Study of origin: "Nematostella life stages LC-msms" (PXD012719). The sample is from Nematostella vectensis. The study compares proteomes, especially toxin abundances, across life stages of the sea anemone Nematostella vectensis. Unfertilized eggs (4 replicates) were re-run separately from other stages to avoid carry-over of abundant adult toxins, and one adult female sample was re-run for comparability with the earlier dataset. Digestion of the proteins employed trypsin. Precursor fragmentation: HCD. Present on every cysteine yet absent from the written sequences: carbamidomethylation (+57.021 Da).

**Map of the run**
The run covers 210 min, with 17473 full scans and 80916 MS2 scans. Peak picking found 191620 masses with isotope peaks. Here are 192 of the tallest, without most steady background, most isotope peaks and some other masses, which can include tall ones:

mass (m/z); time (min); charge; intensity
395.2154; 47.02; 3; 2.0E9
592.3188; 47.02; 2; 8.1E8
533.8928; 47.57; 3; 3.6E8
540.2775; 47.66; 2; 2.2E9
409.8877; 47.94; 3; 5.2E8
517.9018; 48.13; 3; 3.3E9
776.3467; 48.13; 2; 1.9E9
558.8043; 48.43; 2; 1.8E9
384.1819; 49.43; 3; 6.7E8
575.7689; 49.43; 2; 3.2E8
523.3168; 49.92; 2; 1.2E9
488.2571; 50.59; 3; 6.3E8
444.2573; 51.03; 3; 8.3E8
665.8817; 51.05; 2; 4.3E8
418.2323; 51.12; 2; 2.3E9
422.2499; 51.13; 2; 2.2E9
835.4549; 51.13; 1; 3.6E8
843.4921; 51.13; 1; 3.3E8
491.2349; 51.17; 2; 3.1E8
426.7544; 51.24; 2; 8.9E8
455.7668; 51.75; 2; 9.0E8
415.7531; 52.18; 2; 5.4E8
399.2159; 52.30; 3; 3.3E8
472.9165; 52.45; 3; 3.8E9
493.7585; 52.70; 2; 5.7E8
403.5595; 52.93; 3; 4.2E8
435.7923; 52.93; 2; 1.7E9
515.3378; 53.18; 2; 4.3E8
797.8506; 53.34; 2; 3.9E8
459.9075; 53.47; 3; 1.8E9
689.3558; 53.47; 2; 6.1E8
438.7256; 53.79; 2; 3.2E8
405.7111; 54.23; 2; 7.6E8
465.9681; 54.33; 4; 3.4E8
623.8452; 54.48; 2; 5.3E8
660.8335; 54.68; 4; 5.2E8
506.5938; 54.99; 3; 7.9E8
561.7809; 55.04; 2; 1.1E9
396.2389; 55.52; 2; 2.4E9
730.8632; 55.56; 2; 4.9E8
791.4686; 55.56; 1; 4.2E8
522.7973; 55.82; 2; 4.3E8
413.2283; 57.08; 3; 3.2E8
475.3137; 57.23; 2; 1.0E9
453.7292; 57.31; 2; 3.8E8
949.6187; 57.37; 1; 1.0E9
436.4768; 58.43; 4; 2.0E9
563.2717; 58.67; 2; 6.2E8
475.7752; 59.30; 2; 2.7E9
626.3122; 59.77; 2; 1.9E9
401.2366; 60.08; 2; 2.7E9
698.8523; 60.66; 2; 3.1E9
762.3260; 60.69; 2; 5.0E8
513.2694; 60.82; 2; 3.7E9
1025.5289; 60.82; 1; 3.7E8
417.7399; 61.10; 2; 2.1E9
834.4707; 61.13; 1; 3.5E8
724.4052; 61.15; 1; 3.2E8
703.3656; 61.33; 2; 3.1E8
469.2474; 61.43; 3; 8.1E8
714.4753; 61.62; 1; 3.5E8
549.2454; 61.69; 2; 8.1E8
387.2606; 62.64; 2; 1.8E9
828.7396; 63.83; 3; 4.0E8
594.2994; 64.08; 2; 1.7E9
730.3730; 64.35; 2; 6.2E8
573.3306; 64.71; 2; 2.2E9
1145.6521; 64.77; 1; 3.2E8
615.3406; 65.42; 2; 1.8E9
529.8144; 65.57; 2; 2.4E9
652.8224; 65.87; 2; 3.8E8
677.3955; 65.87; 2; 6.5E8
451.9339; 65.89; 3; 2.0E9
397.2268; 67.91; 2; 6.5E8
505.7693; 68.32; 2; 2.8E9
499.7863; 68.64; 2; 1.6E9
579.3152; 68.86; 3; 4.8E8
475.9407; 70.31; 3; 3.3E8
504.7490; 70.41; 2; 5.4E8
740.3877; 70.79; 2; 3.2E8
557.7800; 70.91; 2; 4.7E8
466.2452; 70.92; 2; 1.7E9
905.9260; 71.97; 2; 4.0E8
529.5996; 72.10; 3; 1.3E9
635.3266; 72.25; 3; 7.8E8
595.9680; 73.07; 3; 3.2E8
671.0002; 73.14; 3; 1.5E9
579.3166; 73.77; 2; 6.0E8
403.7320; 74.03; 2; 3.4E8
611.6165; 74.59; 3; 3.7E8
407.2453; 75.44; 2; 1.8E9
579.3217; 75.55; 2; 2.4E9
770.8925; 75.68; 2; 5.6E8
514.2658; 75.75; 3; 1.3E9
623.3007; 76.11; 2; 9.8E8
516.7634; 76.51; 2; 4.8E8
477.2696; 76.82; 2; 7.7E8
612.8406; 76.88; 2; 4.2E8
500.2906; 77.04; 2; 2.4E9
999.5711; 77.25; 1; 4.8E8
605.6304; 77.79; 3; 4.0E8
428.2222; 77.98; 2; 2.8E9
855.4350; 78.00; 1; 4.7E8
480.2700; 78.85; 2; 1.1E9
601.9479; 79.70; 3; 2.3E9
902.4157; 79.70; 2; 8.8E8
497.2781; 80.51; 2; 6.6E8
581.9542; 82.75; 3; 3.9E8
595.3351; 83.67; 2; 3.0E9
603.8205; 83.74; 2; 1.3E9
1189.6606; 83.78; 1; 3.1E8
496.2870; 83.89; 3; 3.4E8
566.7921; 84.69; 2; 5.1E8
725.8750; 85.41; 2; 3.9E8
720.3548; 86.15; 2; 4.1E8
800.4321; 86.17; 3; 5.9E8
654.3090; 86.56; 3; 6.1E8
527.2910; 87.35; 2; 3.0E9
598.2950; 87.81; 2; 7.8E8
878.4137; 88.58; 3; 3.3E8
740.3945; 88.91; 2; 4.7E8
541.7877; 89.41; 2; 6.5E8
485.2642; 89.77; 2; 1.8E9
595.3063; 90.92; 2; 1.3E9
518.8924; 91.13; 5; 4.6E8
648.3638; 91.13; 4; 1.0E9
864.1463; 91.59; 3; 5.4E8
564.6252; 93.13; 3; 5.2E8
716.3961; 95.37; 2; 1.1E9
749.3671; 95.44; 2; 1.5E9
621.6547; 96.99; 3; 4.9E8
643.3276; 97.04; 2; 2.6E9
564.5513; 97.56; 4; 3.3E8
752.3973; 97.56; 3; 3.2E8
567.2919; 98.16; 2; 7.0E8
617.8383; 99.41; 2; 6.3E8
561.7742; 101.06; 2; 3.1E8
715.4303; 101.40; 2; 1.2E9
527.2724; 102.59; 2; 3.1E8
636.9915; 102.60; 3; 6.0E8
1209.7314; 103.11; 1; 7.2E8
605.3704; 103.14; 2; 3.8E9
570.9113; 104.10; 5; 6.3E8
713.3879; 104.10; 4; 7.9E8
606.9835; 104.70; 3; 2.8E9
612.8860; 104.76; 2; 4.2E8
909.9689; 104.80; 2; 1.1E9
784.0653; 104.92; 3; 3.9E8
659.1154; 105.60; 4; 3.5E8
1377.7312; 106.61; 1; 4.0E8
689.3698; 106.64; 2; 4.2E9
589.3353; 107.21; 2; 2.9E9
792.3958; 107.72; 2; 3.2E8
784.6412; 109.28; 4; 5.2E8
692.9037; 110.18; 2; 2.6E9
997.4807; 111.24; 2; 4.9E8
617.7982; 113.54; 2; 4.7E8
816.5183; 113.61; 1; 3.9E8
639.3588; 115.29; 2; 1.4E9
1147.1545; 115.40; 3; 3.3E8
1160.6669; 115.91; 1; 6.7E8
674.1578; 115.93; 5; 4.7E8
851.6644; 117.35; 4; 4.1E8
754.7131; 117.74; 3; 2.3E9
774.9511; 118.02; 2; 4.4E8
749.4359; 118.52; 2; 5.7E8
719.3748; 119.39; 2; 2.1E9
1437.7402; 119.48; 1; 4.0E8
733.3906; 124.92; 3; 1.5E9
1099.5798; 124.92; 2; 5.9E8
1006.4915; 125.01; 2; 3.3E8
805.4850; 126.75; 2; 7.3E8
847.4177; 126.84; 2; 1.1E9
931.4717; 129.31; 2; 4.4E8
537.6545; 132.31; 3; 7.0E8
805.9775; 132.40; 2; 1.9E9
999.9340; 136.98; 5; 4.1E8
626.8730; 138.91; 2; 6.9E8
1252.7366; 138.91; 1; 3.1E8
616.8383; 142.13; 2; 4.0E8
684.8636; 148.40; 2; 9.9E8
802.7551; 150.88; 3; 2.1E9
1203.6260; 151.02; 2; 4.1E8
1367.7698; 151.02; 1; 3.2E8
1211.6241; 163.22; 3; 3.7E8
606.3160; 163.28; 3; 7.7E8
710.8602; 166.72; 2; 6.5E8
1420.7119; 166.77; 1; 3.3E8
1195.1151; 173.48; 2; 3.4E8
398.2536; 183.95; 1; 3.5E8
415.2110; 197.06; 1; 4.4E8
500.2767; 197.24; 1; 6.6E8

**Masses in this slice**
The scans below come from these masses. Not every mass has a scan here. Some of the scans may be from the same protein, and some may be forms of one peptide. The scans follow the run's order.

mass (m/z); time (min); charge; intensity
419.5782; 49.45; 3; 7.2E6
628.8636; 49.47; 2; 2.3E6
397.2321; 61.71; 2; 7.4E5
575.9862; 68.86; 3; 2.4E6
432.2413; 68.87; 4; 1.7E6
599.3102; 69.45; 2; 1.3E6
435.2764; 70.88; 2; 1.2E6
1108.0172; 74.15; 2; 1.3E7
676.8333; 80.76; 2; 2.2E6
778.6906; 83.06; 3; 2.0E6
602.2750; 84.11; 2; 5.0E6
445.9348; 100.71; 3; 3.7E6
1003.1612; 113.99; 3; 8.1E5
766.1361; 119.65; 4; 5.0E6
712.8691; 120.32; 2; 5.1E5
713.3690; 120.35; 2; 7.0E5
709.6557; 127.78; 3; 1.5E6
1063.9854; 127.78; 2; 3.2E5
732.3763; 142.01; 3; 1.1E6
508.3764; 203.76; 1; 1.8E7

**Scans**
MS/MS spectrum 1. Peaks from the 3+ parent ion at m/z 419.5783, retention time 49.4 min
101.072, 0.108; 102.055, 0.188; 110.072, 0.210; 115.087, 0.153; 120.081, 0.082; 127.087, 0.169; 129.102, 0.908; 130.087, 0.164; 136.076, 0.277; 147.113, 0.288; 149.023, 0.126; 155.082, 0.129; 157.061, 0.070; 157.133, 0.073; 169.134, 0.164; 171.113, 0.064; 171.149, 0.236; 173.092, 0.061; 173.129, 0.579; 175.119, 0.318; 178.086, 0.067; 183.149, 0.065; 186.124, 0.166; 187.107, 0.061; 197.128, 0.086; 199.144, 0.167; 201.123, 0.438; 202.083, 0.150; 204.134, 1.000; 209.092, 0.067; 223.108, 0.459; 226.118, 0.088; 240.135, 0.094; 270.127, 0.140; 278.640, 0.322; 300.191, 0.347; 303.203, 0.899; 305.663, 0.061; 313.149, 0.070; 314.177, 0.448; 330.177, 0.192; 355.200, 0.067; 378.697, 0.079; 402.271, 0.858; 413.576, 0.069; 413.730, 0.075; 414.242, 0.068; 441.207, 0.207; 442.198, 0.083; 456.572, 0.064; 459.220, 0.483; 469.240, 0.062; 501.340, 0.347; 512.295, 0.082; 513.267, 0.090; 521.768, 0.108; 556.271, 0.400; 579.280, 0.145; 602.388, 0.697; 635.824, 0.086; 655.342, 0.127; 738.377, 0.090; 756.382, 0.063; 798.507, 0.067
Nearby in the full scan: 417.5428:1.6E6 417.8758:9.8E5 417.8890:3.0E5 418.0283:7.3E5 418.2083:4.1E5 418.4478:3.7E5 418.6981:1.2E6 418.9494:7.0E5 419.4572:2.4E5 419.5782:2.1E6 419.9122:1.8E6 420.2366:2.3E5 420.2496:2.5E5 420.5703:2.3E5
Likeliest peptide: SNKEPVTVVVGK
Probability correct: 99%
Marked peaks: immonium E 102.055 | y1-H2O 129.102 | y1-NH3 130.087 | y1 147.113 | internal PV-CO 169.134 | internal VV-CO 171.149 | internal VT-CO 173.129 | y2-H2O 186.124 | y2-NH3 187.107 | internal PV 197.128 | internal VV 199.144 | internal VT 201.123 | b2 202.083 | y2 204.134 | b5-NH3^2 270.127 | b5^2 278.640 | internal VTV 300.191 | y3 303.203 | b3-NH3 313.149 | b3 330.177 | internal KEP 355.200 | b7^2 378.697 | y4 402.271 | p-H2O^3 413.576 | b4-H2O 441.207 | b4 459.220 | internal NKEP 469.240 | y5 501.340 | b5 556.271 | y6 602.388 | b6 655.342 | b7-H2O 738.377 | b7 756.382 | y8 798.507

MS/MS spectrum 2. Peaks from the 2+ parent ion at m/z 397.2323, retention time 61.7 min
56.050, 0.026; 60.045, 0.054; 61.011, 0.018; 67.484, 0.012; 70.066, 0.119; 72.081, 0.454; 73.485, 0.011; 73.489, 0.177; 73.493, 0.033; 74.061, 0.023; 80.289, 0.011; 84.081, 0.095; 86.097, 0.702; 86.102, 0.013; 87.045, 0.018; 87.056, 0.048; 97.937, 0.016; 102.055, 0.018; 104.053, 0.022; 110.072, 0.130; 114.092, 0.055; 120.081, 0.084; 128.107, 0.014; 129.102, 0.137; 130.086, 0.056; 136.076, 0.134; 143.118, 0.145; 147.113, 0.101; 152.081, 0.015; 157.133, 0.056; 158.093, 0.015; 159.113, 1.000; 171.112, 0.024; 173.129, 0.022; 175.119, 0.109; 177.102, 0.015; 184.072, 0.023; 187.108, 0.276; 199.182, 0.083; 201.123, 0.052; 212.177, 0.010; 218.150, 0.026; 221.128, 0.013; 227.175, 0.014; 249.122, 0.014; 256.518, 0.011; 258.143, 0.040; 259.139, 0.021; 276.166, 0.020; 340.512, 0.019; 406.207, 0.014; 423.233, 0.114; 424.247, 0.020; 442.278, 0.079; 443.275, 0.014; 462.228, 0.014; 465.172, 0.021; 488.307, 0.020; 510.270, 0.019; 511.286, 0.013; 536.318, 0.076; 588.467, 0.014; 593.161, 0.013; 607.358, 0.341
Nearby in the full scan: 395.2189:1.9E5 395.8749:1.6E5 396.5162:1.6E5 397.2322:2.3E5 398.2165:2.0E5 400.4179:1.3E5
Likeliest peptide: SVALFTR
Probability correct: 98%
Marked peaks: a1 60.045 | immonium V 72.081 | immonium T 74.061 | immonium L/I 86.097 | immonium F 120.081 | internal VA-CO 143.118 | y1-NH3 158.093 | a2 159.113 | internal VA 171.112 | y1 175.119 | b2 187.108 | internal FT-CO 221.128 | internal FT 249.122 | b3 258.143 | y2-NH3 259.139 | y2 276.166 | y3-NH3 406.207 | y3 423.233 | y4 536.318 | y5 607.358

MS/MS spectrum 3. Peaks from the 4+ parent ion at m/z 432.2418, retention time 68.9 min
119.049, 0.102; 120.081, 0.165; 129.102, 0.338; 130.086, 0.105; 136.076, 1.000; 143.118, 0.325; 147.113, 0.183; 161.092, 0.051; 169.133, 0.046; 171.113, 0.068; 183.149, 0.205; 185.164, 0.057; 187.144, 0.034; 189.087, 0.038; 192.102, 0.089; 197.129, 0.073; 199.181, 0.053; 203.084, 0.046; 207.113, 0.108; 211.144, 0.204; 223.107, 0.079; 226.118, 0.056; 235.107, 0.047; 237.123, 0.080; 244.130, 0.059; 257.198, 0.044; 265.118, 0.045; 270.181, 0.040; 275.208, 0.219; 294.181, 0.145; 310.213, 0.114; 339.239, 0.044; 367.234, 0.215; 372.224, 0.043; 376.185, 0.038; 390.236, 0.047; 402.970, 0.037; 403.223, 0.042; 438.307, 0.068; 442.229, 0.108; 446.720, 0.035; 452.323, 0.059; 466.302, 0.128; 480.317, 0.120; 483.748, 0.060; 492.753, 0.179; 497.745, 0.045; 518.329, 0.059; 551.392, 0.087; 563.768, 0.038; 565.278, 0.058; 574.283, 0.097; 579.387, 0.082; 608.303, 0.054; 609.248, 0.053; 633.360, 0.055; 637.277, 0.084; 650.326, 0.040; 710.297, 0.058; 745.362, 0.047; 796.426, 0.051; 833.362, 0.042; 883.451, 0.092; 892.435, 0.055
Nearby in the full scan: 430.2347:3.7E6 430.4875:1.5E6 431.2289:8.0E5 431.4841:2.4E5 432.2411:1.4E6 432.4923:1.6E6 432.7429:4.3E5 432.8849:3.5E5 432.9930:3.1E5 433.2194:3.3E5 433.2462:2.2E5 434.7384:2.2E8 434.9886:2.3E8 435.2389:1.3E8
Likeliest peptide: VPLVGLYTSYDKDKK
Probability correct: 99%
Marked peaks: y1-H2O 129.102 | y1-NH3 130.086 | immonium Y 136.076 | internal GL-CO 143.118 | y1 147.113 | internal TS-CO 161.092 | a2 169.133 | internal GL 171.113 | internal PL-CO 183.149 | internal TS 189.087 | b2 197.129 | internal PL 211.144 | internal YT-CO 237.123 | internal DK 244.130 | y2-H2O 257.198 | internal YT 265.118 | internal LVG 270.181 | y2 275.208 | b3 310.213 | internal PLVG 367.234 | y3-H2O 372.224 | y3 390.236 | a5 438.307 | y7^2 442.229 | b5 466.302 | internal PLVGL 480.317 | y8-H2O^2 483.748 | y8^2 492.753 | y4 518.329 | a6 551.392 | y9-H2O^2 565.278 | y9^2 574.283 | b6 579.387 | y5 633.360 | y11-H2O^2 650.326 | y6 796.426 | y7 883.451

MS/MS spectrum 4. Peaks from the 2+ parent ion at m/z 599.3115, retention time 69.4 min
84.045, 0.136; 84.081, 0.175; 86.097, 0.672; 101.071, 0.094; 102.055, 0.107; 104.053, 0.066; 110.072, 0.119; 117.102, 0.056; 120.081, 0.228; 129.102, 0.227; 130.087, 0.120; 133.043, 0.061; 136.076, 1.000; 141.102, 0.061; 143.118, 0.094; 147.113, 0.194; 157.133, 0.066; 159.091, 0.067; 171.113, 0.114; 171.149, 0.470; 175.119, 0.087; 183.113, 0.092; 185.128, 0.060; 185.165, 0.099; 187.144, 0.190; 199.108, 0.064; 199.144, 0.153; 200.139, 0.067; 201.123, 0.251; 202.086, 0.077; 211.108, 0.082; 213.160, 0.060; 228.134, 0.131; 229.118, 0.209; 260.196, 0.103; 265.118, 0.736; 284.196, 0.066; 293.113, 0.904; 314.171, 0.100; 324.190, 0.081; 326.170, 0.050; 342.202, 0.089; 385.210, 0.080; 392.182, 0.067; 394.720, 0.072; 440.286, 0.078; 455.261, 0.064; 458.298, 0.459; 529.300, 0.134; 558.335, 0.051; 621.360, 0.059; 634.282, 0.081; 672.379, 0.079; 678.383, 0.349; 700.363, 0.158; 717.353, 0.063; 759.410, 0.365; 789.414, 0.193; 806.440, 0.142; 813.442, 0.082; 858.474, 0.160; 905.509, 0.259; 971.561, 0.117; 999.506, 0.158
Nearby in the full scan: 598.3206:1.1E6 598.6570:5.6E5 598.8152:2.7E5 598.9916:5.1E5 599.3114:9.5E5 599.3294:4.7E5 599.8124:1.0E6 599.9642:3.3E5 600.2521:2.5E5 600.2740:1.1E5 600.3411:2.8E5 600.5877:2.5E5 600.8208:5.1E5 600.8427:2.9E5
Likeliest peptide: YEVQGYPTLK
Probability correct: 99%
Marked peaks: immonium E-H2O 84.045 | immonium K-NH3 84.081 | immonium L/I 86.097 | immonium Q 101.071 | immonium E 102.055 | y1-H2O 129.102 | y1-NH3 130.087 | immonium Y 136.076 | y1 147.113 | internal PT-CO 171.113 | internal PT 199.108 | internal VQ-CO 200.139 | internal EV-CO 201.123 | internal EV-H2O 211.108 | internal VQ 228.134 | internal EV 229.118 | y2 260.196 | a2 265.118 | b2 293.113 | b3 392.182 | y7-H2O^2 394.720 | y4-H2O 440.286 | y4 458.298 | y5 621.360 | y6 678.383 | y7-NH3 789.414 | y7 806.440 | y8 905.509

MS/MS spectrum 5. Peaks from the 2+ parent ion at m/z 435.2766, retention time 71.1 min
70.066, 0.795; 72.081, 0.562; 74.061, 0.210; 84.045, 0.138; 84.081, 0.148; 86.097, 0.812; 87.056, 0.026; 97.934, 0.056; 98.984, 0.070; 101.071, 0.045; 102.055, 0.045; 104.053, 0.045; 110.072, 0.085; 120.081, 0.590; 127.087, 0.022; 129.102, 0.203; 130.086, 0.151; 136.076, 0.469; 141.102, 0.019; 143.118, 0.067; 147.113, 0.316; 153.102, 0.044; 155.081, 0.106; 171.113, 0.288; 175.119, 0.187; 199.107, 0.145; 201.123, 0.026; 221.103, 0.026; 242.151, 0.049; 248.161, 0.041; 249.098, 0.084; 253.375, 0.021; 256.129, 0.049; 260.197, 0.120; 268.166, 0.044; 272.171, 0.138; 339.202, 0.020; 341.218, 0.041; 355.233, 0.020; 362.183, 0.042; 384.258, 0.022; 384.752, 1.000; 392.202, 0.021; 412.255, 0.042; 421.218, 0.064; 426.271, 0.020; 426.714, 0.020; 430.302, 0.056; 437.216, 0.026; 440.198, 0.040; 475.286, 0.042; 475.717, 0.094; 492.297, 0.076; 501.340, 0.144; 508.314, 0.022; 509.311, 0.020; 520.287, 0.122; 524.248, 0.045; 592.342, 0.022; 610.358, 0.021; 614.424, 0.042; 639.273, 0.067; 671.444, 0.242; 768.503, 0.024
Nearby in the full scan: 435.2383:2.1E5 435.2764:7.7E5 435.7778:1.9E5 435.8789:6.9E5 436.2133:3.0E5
Likeliest peptide: TPGIAGIIK
Probability correct: 99%
Marked peaks: immonium P 70.066 | a1 74.061 | immonium K-NH3 84.081 | immonium L/I 86.097 | internal PG-CO 127.087 | y1-H2O 129.102 | y1-NH3 130.086 | y1 147.113 | internal PG 155.081 | a2 171.113 | b2 199.107 | internal GIA 242.151 | b3 256.129 | y2 260.197 | internal PGI 268.166 | internal PGIA 339.202 | internal IAGI 355.233 | y8^2 384.752 | p-H2O^2 426.271 | y4 430.302 | y5 501.340 | internal PGIAGI 509.311 | b7-H2O 592.342 | b7 610.358 | y6 614.424 | y7 671.444 | y8 768.503

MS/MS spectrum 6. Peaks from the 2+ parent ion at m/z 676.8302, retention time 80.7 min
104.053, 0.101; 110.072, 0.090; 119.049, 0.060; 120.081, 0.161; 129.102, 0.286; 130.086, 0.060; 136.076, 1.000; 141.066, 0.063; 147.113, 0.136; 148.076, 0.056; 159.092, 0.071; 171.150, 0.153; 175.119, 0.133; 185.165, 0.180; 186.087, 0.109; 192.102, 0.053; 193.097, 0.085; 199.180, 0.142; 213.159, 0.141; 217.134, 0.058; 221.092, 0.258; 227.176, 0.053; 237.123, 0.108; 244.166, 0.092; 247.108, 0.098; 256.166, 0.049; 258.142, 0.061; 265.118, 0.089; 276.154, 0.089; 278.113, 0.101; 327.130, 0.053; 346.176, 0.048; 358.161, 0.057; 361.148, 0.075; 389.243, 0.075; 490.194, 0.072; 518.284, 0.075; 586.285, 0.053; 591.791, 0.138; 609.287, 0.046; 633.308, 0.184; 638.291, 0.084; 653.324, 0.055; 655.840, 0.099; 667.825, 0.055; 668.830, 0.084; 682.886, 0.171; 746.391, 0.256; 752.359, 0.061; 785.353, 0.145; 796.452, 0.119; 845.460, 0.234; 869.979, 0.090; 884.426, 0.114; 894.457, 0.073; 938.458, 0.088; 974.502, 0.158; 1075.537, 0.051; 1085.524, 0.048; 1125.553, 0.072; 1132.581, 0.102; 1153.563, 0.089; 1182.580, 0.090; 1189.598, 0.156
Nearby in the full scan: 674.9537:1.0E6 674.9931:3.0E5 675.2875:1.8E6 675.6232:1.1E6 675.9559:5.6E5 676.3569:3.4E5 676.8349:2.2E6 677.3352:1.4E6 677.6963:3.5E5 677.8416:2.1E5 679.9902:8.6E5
Likeliest peptide: YGGTEVIDEIEK
Probability correct: 99%
Marked peaks: y1-H2O 129.102 | y1-NH3 130.086 | immonium Y 136.076 | y1 147.113 | internal VI-CO 185.165 | a2 193.097 | internal VI 213.159 | b2 221.092 | y2-H2O 258.142 | y2 276.154 | b3 278.113 | internal IDE 358.161 | b4-H2O 361.148 | y3 389.243 | b5-H2O 490.194 | y4 518.284 | y5 633.308 | p-H2O^2 667.825 | y6 746.391 | y7 845.460 | y8 974.502 | y10 1132.581 | y11 1189.598

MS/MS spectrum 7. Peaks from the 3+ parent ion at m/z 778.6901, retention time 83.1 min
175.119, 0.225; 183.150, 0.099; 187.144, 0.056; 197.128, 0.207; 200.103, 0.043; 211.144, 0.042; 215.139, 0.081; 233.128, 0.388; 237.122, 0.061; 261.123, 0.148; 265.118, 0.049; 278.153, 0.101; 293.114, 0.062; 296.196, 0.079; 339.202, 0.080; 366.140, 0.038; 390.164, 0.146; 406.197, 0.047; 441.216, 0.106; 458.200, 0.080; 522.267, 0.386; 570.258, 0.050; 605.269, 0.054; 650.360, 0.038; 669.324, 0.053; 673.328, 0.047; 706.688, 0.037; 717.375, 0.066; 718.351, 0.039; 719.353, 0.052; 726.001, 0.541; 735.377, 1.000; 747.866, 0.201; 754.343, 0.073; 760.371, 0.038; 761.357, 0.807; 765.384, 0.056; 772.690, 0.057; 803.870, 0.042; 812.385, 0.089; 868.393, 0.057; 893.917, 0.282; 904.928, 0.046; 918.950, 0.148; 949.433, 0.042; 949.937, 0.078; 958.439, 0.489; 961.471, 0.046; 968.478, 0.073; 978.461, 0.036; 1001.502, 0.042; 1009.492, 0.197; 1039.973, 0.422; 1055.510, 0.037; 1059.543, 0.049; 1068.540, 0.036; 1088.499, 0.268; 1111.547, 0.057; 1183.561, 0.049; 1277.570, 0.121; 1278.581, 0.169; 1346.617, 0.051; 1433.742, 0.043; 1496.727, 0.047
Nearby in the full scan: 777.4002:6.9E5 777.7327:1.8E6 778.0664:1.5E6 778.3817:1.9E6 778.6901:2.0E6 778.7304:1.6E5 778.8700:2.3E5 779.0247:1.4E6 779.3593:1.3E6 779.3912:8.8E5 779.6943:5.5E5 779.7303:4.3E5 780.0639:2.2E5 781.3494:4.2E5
Likeliest peptide: GTPYEYEGPREESGIVEYMK
Probability correct: 98%
Marked peaks: y2-NH3 261.123 | y2 278.153 | internal PYE 390.164 | y3 441.216 | y4 570.258 | y5 669.324 | y12^2 719.353 | y18^3 726.001 | y13^2 747.866 | y6-NH3 765.384 | p-H2O^3 772.690 | y14-NH3^2 803.870 | y14^2 812.385 | y15^2 893.917 | y16-H2O^2 949.433 | y16-H2O^2 13C 949.937 | y16^2 958.439 | y17^2 1039.973 | y9 1055.510 | y18^2 1088.499

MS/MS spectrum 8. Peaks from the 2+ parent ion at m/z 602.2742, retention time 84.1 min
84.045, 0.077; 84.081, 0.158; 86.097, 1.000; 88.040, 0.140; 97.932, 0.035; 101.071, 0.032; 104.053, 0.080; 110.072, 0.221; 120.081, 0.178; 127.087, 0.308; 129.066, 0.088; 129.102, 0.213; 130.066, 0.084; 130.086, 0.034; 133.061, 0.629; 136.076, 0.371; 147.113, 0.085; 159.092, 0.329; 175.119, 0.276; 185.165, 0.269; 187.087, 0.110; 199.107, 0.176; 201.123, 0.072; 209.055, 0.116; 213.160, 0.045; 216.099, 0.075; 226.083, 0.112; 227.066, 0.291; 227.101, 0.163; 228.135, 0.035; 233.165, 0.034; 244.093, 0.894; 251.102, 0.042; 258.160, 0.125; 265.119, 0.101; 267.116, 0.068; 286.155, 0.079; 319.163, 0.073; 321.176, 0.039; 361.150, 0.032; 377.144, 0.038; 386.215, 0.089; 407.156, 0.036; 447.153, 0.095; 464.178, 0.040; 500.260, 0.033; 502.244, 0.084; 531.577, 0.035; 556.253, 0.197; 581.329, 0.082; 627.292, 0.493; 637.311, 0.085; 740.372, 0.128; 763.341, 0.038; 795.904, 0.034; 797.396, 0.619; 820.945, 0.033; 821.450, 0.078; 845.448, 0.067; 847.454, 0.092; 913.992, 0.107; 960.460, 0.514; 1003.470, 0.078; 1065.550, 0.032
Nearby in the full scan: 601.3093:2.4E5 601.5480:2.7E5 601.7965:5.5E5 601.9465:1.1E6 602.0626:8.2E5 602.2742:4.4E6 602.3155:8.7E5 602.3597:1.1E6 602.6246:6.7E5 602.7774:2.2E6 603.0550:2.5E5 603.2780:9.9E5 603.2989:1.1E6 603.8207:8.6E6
Likeliest peptide: DQYGIASYMR
Probability correct: 99%
Marked peaks: immonium Q-NH3 84.045 | immonium L/I 86.097 | a1 88.040 | immonium Q 101.071 | immonium M 104.053 | immonium Y 136.076 | y1 175.119 | a2 216.099 | b2-H2O 226.083 | b2-NH3 227.066 | b2 244.093 | internal SY 251.102 | b3 407.156 | b4-NH3 447.153 | b4 464.178 | y4 556.253 | y5 627.292 | y6 740.372 | y7 797.396 | y8 960.460

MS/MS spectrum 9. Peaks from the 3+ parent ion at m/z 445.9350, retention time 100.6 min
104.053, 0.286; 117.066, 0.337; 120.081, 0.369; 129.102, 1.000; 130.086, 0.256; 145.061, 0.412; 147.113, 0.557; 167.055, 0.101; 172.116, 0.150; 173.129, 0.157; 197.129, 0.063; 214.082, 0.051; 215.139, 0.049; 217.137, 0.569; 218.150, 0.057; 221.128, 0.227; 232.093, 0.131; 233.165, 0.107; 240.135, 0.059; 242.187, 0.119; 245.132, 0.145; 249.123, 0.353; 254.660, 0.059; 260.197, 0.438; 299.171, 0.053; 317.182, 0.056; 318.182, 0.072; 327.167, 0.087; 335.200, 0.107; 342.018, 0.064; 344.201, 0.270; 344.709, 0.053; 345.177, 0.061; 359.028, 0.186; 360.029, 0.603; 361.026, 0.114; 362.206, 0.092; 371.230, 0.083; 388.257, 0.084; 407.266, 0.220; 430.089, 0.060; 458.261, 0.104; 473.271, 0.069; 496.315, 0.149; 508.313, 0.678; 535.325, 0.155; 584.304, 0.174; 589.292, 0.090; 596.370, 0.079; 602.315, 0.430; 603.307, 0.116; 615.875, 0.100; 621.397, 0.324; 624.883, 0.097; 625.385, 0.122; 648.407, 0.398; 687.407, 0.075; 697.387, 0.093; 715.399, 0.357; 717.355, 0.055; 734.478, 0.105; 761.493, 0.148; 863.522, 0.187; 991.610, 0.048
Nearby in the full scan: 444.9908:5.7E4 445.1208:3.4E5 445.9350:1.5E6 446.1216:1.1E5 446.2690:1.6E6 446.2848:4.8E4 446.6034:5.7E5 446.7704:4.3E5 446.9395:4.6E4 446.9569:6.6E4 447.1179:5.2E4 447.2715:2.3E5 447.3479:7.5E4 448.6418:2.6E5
Likeliest peptide: SGSLKEILTFIK
Probability correct: 75%
Marked peaks: a2 117.066 | immonium F 120.081 | y1-H2O 129.102 | y1-NH3 130.086 | b2 145.061 | y1 147.113 | internal LT-H2O 197.129 | b3-H2O 214.082 | internal LT 215.139 | internal TF-CO 221.128 | b3 232.093 | y2-H2O 242.187 | internal TF 249.123 | y4^2 254.660 | y2 260.197 | a4 317.182 | b4-H2O 327.167 | b4 345.177 | internal LTF 362.206 | internal LKE 371.230 | y3 407.266 | internal SLKE 458.261 | b5 473.271 | y8^2 496.315 | y4 508.313 | b6-H2O 584.304 | y10^2 596.370 | b6 602.315 | y11-H2O^2 615.875 | y5 621.397 | y11^2 624.883 | y11^2 13C 625.385 | a7 687.407 | b7-H2O 697.387 | b7 715.399 | y6 734.478 | y7 863.522 | y8 991.610

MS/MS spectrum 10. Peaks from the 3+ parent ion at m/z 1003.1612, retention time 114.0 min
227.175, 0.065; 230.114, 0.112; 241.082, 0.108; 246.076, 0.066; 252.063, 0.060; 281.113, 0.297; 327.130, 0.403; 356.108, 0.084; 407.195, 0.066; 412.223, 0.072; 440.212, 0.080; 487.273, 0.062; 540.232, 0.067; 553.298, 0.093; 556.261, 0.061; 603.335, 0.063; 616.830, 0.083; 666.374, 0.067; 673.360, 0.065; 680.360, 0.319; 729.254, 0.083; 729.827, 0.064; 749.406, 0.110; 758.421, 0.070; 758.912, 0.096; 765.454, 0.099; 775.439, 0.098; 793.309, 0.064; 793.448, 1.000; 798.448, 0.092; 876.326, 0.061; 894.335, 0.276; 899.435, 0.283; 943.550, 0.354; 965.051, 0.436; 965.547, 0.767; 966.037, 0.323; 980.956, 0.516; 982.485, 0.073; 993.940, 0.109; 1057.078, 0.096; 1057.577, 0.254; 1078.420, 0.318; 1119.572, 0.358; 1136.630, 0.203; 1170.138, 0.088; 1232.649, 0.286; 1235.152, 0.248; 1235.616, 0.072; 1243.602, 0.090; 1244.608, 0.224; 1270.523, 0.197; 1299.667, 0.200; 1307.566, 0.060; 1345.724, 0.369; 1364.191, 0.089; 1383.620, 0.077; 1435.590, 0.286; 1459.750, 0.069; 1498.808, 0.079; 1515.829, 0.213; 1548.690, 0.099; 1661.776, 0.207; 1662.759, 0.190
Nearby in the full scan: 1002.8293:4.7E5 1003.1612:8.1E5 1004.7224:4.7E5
Likeliest peptide: no confident match

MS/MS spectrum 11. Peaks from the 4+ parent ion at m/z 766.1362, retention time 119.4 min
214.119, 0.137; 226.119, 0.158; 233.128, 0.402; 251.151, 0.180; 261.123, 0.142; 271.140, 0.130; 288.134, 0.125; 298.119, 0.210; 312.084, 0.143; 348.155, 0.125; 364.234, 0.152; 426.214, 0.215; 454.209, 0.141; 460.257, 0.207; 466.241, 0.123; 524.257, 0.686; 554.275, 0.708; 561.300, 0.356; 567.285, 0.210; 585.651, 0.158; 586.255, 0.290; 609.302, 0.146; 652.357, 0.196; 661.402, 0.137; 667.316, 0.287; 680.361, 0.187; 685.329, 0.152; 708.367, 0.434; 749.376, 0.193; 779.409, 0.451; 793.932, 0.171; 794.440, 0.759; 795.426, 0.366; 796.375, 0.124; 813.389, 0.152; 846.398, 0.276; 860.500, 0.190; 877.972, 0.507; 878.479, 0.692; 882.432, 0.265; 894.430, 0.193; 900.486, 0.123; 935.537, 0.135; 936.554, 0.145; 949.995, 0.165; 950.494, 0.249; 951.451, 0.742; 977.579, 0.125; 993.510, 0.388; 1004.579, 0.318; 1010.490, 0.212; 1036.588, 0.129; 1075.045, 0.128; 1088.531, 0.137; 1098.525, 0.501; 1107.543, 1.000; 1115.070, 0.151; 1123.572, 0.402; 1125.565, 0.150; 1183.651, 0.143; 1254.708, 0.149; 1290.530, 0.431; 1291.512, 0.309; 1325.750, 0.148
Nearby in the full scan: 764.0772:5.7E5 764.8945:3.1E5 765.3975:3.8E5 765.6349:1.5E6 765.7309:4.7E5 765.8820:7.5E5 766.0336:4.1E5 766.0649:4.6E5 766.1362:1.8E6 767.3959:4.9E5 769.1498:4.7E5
Likeliest peptide: EWGVNVQPYSGSPANFAAFTGLLKPHDR via the M+3 peak
Probability correct: 99%
Marked peaks: internal GVN 271.140 | a2 288.134 | b2-H2O 298.119 | internal PYS 348.155 | b4-H2O 454.209 | y4 524.257 | y16^3 585.651 | b5 586.255 | y5 652.357 | b6-H2O 667.316 | b6 685.329 | y21^3 749.376 | y14^2 793.932 | y14^2 13C 794.440 | b7-NH3 796.375 | b7 813.389 | y7-H2O 860.500 | y16^2 877.972 | y16^2 13C 878.479 | y8 935.537 | y18^2 949.995 | y18^2 13C 950.494 | y19^2 993.510 | y9 1036.588 | y20^2 1075.045 | y21-NH3^2 1115.070 | y21^2 1123.572 | y10 1183.651 | y11 1254.708 | y12 1325.750

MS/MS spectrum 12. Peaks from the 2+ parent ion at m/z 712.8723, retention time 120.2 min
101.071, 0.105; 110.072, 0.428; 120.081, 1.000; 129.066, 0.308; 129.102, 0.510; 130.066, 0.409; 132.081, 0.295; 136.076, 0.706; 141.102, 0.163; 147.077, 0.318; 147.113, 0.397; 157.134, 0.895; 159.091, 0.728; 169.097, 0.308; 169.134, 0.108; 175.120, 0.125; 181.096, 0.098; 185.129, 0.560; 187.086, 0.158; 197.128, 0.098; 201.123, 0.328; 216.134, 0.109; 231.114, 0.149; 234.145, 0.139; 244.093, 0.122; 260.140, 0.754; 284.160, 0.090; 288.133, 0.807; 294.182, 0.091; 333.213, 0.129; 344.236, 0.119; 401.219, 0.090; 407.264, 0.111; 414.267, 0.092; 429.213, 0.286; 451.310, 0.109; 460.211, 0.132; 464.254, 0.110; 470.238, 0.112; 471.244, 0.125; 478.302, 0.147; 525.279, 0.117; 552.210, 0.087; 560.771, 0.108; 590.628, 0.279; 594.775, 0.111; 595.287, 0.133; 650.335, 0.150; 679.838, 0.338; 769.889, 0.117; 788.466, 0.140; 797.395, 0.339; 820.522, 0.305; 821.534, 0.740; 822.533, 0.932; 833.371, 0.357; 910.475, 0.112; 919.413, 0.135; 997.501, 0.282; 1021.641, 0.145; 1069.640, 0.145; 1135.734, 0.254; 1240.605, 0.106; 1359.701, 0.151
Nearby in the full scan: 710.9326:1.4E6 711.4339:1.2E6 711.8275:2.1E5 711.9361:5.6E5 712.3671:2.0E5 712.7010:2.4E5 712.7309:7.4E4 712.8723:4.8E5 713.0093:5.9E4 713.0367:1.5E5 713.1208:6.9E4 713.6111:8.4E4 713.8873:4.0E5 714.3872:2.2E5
Likeliest peptide: ALDQSIFWMVSK
Probability correct: 90%
Marked peaks: immonium Q 101.071 | immonium F 120.081 | y1-H2O 129.102 | y1 147.113 | a2 157.134 | immonium W 159.091 | b2 185.129 | y2-H2O 216.134 | y2 234.145 | y3 333.213 | y4 464.254 | y5 650.335 | y6 797.395 | y7 910.475 | y10 1240.605

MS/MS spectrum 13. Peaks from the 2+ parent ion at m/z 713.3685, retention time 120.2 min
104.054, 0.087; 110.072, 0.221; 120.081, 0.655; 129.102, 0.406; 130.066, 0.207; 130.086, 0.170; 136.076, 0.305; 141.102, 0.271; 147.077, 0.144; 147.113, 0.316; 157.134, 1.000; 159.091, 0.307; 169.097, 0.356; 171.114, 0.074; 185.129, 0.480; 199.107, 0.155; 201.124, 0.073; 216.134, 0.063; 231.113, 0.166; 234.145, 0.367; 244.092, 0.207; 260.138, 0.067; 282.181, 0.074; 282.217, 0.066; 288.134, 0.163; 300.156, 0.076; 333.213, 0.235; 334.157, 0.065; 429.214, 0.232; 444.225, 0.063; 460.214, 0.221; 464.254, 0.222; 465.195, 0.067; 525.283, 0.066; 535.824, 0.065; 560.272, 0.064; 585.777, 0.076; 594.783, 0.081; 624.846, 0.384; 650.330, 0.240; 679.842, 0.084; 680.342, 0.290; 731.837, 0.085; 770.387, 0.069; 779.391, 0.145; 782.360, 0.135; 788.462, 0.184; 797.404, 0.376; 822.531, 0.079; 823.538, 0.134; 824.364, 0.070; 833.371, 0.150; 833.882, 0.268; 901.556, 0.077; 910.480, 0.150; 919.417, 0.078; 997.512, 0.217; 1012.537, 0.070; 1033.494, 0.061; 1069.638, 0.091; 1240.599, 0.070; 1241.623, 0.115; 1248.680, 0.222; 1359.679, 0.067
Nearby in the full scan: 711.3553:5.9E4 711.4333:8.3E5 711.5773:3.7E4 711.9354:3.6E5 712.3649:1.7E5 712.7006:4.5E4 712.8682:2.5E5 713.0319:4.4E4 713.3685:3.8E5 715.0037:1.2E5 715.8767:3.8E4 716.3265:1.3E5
Likeliest peptide: ALDQSIFWMVSK via the M+1 peak
Probability correct: 99%
Marked peaks: immonium M 104.054 | immonium F 120.081 | y1-H2O 129.102 | y1-NH3 130.086 | y1 147.113 | a2 157.134 | immonium W 159.091 | b2 185.129 | internal SI 201.124 | y2-H2O 216.134 | y2 234.145 | internal DQ 244.092 | b3 300.156 | y3 333.213 | internal FW 334.157 | y4 464.254 | internal FWM 465.195 | y5 650.330 | y6-H2O 779.391 | y6 797.404 | y7 910.480 | y8 997.512 | y10 1240.599

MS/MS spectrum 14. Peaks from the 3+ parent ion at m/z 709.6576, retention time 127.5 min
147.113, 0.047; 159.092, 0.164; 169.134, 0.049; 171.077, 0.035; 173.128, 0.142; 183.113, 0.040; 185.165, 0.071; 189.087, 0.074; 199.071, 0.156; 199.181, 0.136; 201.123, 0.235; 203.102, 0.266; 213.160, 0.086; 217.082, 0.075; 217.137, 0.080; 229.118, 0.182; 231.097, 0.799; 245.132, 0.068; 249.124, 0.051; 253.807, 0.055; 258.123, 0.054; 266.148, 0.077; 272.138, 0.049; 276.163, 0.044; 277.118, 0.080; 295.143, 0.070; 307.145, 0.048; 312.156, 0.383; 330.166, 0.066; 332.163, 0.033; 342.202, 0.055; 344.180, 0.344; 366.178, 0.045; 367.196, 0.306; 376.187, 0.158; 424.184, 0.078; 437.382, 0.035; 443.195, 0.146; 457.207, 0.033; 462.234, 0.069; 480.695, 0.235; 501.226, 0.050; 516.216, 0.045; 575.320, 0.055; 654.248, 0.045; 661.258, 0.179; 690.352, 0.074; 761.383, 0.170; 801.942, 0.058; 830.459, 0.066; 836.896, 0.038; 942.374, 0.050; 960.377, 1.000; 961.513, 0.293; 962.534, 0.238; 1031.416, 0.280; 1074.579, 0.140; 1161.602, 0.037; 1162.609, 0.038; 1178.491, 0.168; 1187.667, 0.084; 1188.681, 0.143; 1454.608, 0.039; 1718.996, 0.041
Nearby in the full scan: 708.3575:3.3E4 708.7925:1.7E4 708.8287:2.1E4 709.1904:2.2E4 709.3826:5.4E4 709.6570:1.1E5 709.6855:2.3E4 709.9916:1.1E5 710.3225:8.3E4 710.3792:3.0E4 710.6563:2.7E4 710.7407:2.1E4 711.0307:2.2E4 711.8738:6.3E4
Likeliest peptide: ESLMLVEFFAPW(ox)CGHCK
Probability correct: 50%
Close rivals: ESLMLVEFFAP(ox)WCGHCK [25%]
Marked peaks, assuming the first: y1 147.113 | immonium W 159.092 | a2 189.087 | b2-H2O 199.071 | b2 217.082 | y2 307.145 | b3-H2O 312.156 | b3 330.166 | internal SLM 332.163 | internal LVE 342.202 | internal VEF 376.187 | b4-H2O 443.195 | y7^2 480.695 | y4 501.226 | y8^2 516.216 | internal PW(ox)CGH 654.248 | y5 661.258 | y7 960.377 | y8 1031.416 | y9 1178.491 | y11 1454.608

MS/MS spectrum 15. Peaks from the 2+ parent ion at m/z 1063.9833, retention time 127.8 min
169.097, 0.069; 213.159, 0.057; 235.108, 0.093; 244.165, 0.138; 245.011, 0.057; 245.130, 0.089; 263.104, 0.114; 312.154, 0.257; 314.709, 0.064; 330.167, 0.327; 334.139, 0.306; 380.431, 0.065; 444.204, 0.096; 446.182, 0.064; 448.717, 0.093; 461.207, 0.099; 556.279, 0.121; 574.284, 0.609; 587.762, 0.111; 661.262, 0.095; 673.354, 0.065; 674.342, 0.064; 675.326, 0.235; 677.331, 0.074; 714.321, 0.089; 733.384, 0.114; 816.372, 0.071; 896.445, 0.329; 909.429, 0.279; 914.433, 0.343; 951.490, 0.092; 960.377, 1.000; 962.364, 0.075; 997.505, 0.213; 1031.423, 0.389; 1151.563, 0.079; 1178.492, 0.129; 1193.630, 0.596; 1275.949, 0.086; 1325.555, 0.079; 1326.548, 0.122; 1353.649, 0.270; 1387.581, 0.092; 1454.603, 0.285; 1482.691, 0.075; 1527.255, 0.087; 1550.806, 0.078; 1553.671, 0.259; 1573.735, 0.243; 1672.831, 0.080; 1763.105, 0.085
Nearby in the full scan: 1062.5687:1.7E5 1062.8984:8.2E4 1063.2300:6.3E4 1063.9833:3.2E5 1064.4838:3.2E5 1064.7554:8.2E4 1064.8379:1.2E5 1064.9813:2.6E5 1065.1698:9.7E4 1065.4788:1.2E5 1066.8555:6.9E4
Likeliest peptide: ESLMLVEFFAPW(ox)CGHCK
Probability correct: 50%
Close rivals: ESLMLVEFFAP(ox)WCGHCK [25%]
Marked peaks, assuming the first: internal AP 169.097 | internal LV 213.159 | internal LM 245.130 | b3-H2O 312.154 | b3 330.167 | y3 444.204 | b4 461.207 | b5-H2O 556.279 | b5 574.284 | y5 661.262 | b6 673.354 | y7 960.377 | y8 1031.423 | y9 1178.492 | y10 1325.555 | y10 13C 1326.548 | y11 1454.603 | y12 1553.671

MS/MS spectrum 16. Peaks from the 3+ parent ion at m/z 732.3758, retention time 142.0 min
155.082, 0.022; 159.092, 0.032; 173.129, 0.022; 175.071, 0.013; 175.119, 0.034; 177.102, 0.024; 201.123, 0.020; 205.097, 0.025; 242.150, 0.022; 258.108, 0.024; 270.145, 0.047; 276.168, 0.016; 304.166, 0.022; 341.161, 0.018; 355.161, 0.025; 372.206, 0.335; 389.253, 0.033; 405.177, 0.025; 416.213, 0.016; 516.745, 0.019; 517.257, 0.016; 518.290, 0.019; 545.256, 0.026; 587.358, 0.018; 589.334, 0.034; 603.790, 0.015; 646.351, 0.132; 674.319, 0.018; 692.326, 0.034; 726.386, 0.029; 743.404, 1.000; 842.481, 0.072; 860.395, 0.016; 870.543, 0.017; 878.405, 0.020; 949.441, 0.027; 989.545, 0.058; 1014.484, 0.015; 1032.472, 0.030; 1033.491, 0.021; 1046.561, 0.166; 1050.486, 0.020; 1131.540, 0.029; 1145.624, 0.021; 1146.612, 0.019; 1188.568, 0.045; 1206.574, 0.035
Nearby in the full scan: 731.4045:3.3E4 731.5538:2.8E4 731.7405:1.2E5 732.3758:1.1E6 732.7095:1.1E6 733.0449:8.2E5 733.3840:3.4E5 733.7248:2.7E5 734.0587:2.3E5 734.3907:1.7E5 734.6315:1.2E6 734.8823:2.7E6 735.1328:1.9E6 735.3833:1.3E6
Likeliest peptide: SSIQEFWATVGFVPGAELTR
Probability correct: 99%
Marked peaks: internal PG 155.082 | immonium W 159.092 | internal SI-CO 173.129 | b2 175.071 | y1 175.119 | internal GF-CO 177.102 | internal SI 201.123 | internal GF 205.097 | internal IQ 242.150 | internal QE 258.108 | b3-H2O 270.145 | y2 276.168 | internal VGF 304.166 | internal PGAE 355.161 | y7^2 372.206 | y3 389.253 | internal QEF 405.177 | b4 416.213 | y4 518.290 | b5 545.256 | y5 589.334 | y6 646.351 | b6-H2O 674.319 | b6 692.326 | y7 743.404 | y8 842.481 | b7-H2O 860.395 | b7 878.405 | b8 949.441 | y9 989.545 | b9-H2O 1032.472 | y10 1046.561 | b9 1050.486 | b10-H2O 1131.540 | y11 1145.624 | b11-H2O 1188.568 | b11 1206.574

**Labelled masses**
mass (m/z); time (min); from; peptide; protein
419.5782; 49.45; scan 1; SNKEPVTVVVGK; Protein disulfide-isomerase (A7STM8)
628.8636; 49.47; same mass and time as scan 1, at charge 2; SNKEPVTVVVGK; Protein disulfide-isomerase (A7STM8)
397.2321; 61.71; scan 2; SVALFTR; Thymocyte nuclear protein 1 (A7RXH3)
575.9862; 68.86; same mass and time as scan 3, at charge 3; VPLVGLYTSYDKDKK; Protein disulfide-isomerase (A7STM8)
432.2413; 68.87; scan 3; VPLVGLYTSYDKDKK; Protein disulfide-isomerase (A7STM8)
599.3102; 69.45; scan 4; YEVQGYPTLK; Protein disulfide-isomerase (A7STM8)
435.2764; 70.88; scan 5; TPGIAGIIK; Thymocyte nuclear protein 1 (A7RXH3)
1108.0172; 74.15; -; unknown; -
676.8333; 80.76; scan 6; YGGTEVIDEIEK; glycine hydroxymethyltransferase (A7S060)
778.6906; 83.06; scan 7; GTPYEYEGPREESGIVEYMK; Protein disulfide-isomerase (A7STM8)
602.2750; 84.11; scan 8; DQYGIASYMR; Protein disulfide-isomerase (A7STM8)
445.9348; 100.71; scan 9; SGSLKEILTFIK (uncertain); -
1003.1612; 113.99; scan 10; unknown; -
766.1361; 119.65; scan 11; EWGVNVQPYSGSPANFAAFTGLLKPHDR via the M+3 peak; glycine hydroxymethyltransferase (A7S060)
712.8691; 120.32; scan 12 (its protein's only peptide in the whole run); ALDQSIFWMVSK; Uncharacterized protein (A7STJ8) (rests on one peptide)
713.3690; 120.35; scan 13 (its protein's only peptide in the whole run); ALDQSIFWMVSK via the M+1 peak; Uncharacterized protein (A7STJ8) (rests on one peptide)
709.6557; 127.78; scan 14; ESLMLVEFFAPW(ox)CGHCK (uncertain); Protein disulfide-isomerase (A7STM8), if the peptide is right
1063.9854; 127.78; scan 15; ESLMLVEFFAPW(ox)CGHCK (uncertain); Protein disulfide-isomerase (A7STM8), if the peptide is right
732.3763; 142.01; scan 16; SSIQEFWATVGFVPGAELTR; EF-hand domain-containing protein (A7RLF8)
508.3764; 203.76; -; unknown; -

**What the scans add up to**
- Scans 1, 3, 4, 7 and 8: 5 peptides of Protein disulfide-isomerase (NEMVEDRAFT_v1g193399, A7STM8). These scans cover residues 145-164, 246-255, 270-279, 392-406 and 522-533 of its 646 residues. Scans 14 and 15 may belong here too.
- Scans 2 and 5: 2 peptides of Thymocyte nuclear protein 1 (NEMVEDRAFT_v1g183084, A7RXH3). These scans cover residues 96-104 and 170-176 of its 201 residues.
- Scans 6 and 11: 2 peptides of glycine hydroxymethyltransferase (NEMVEDRAFT_v1g184037, A7S060). These scans cover residues 96-107 and 123-150 of its 417 residues.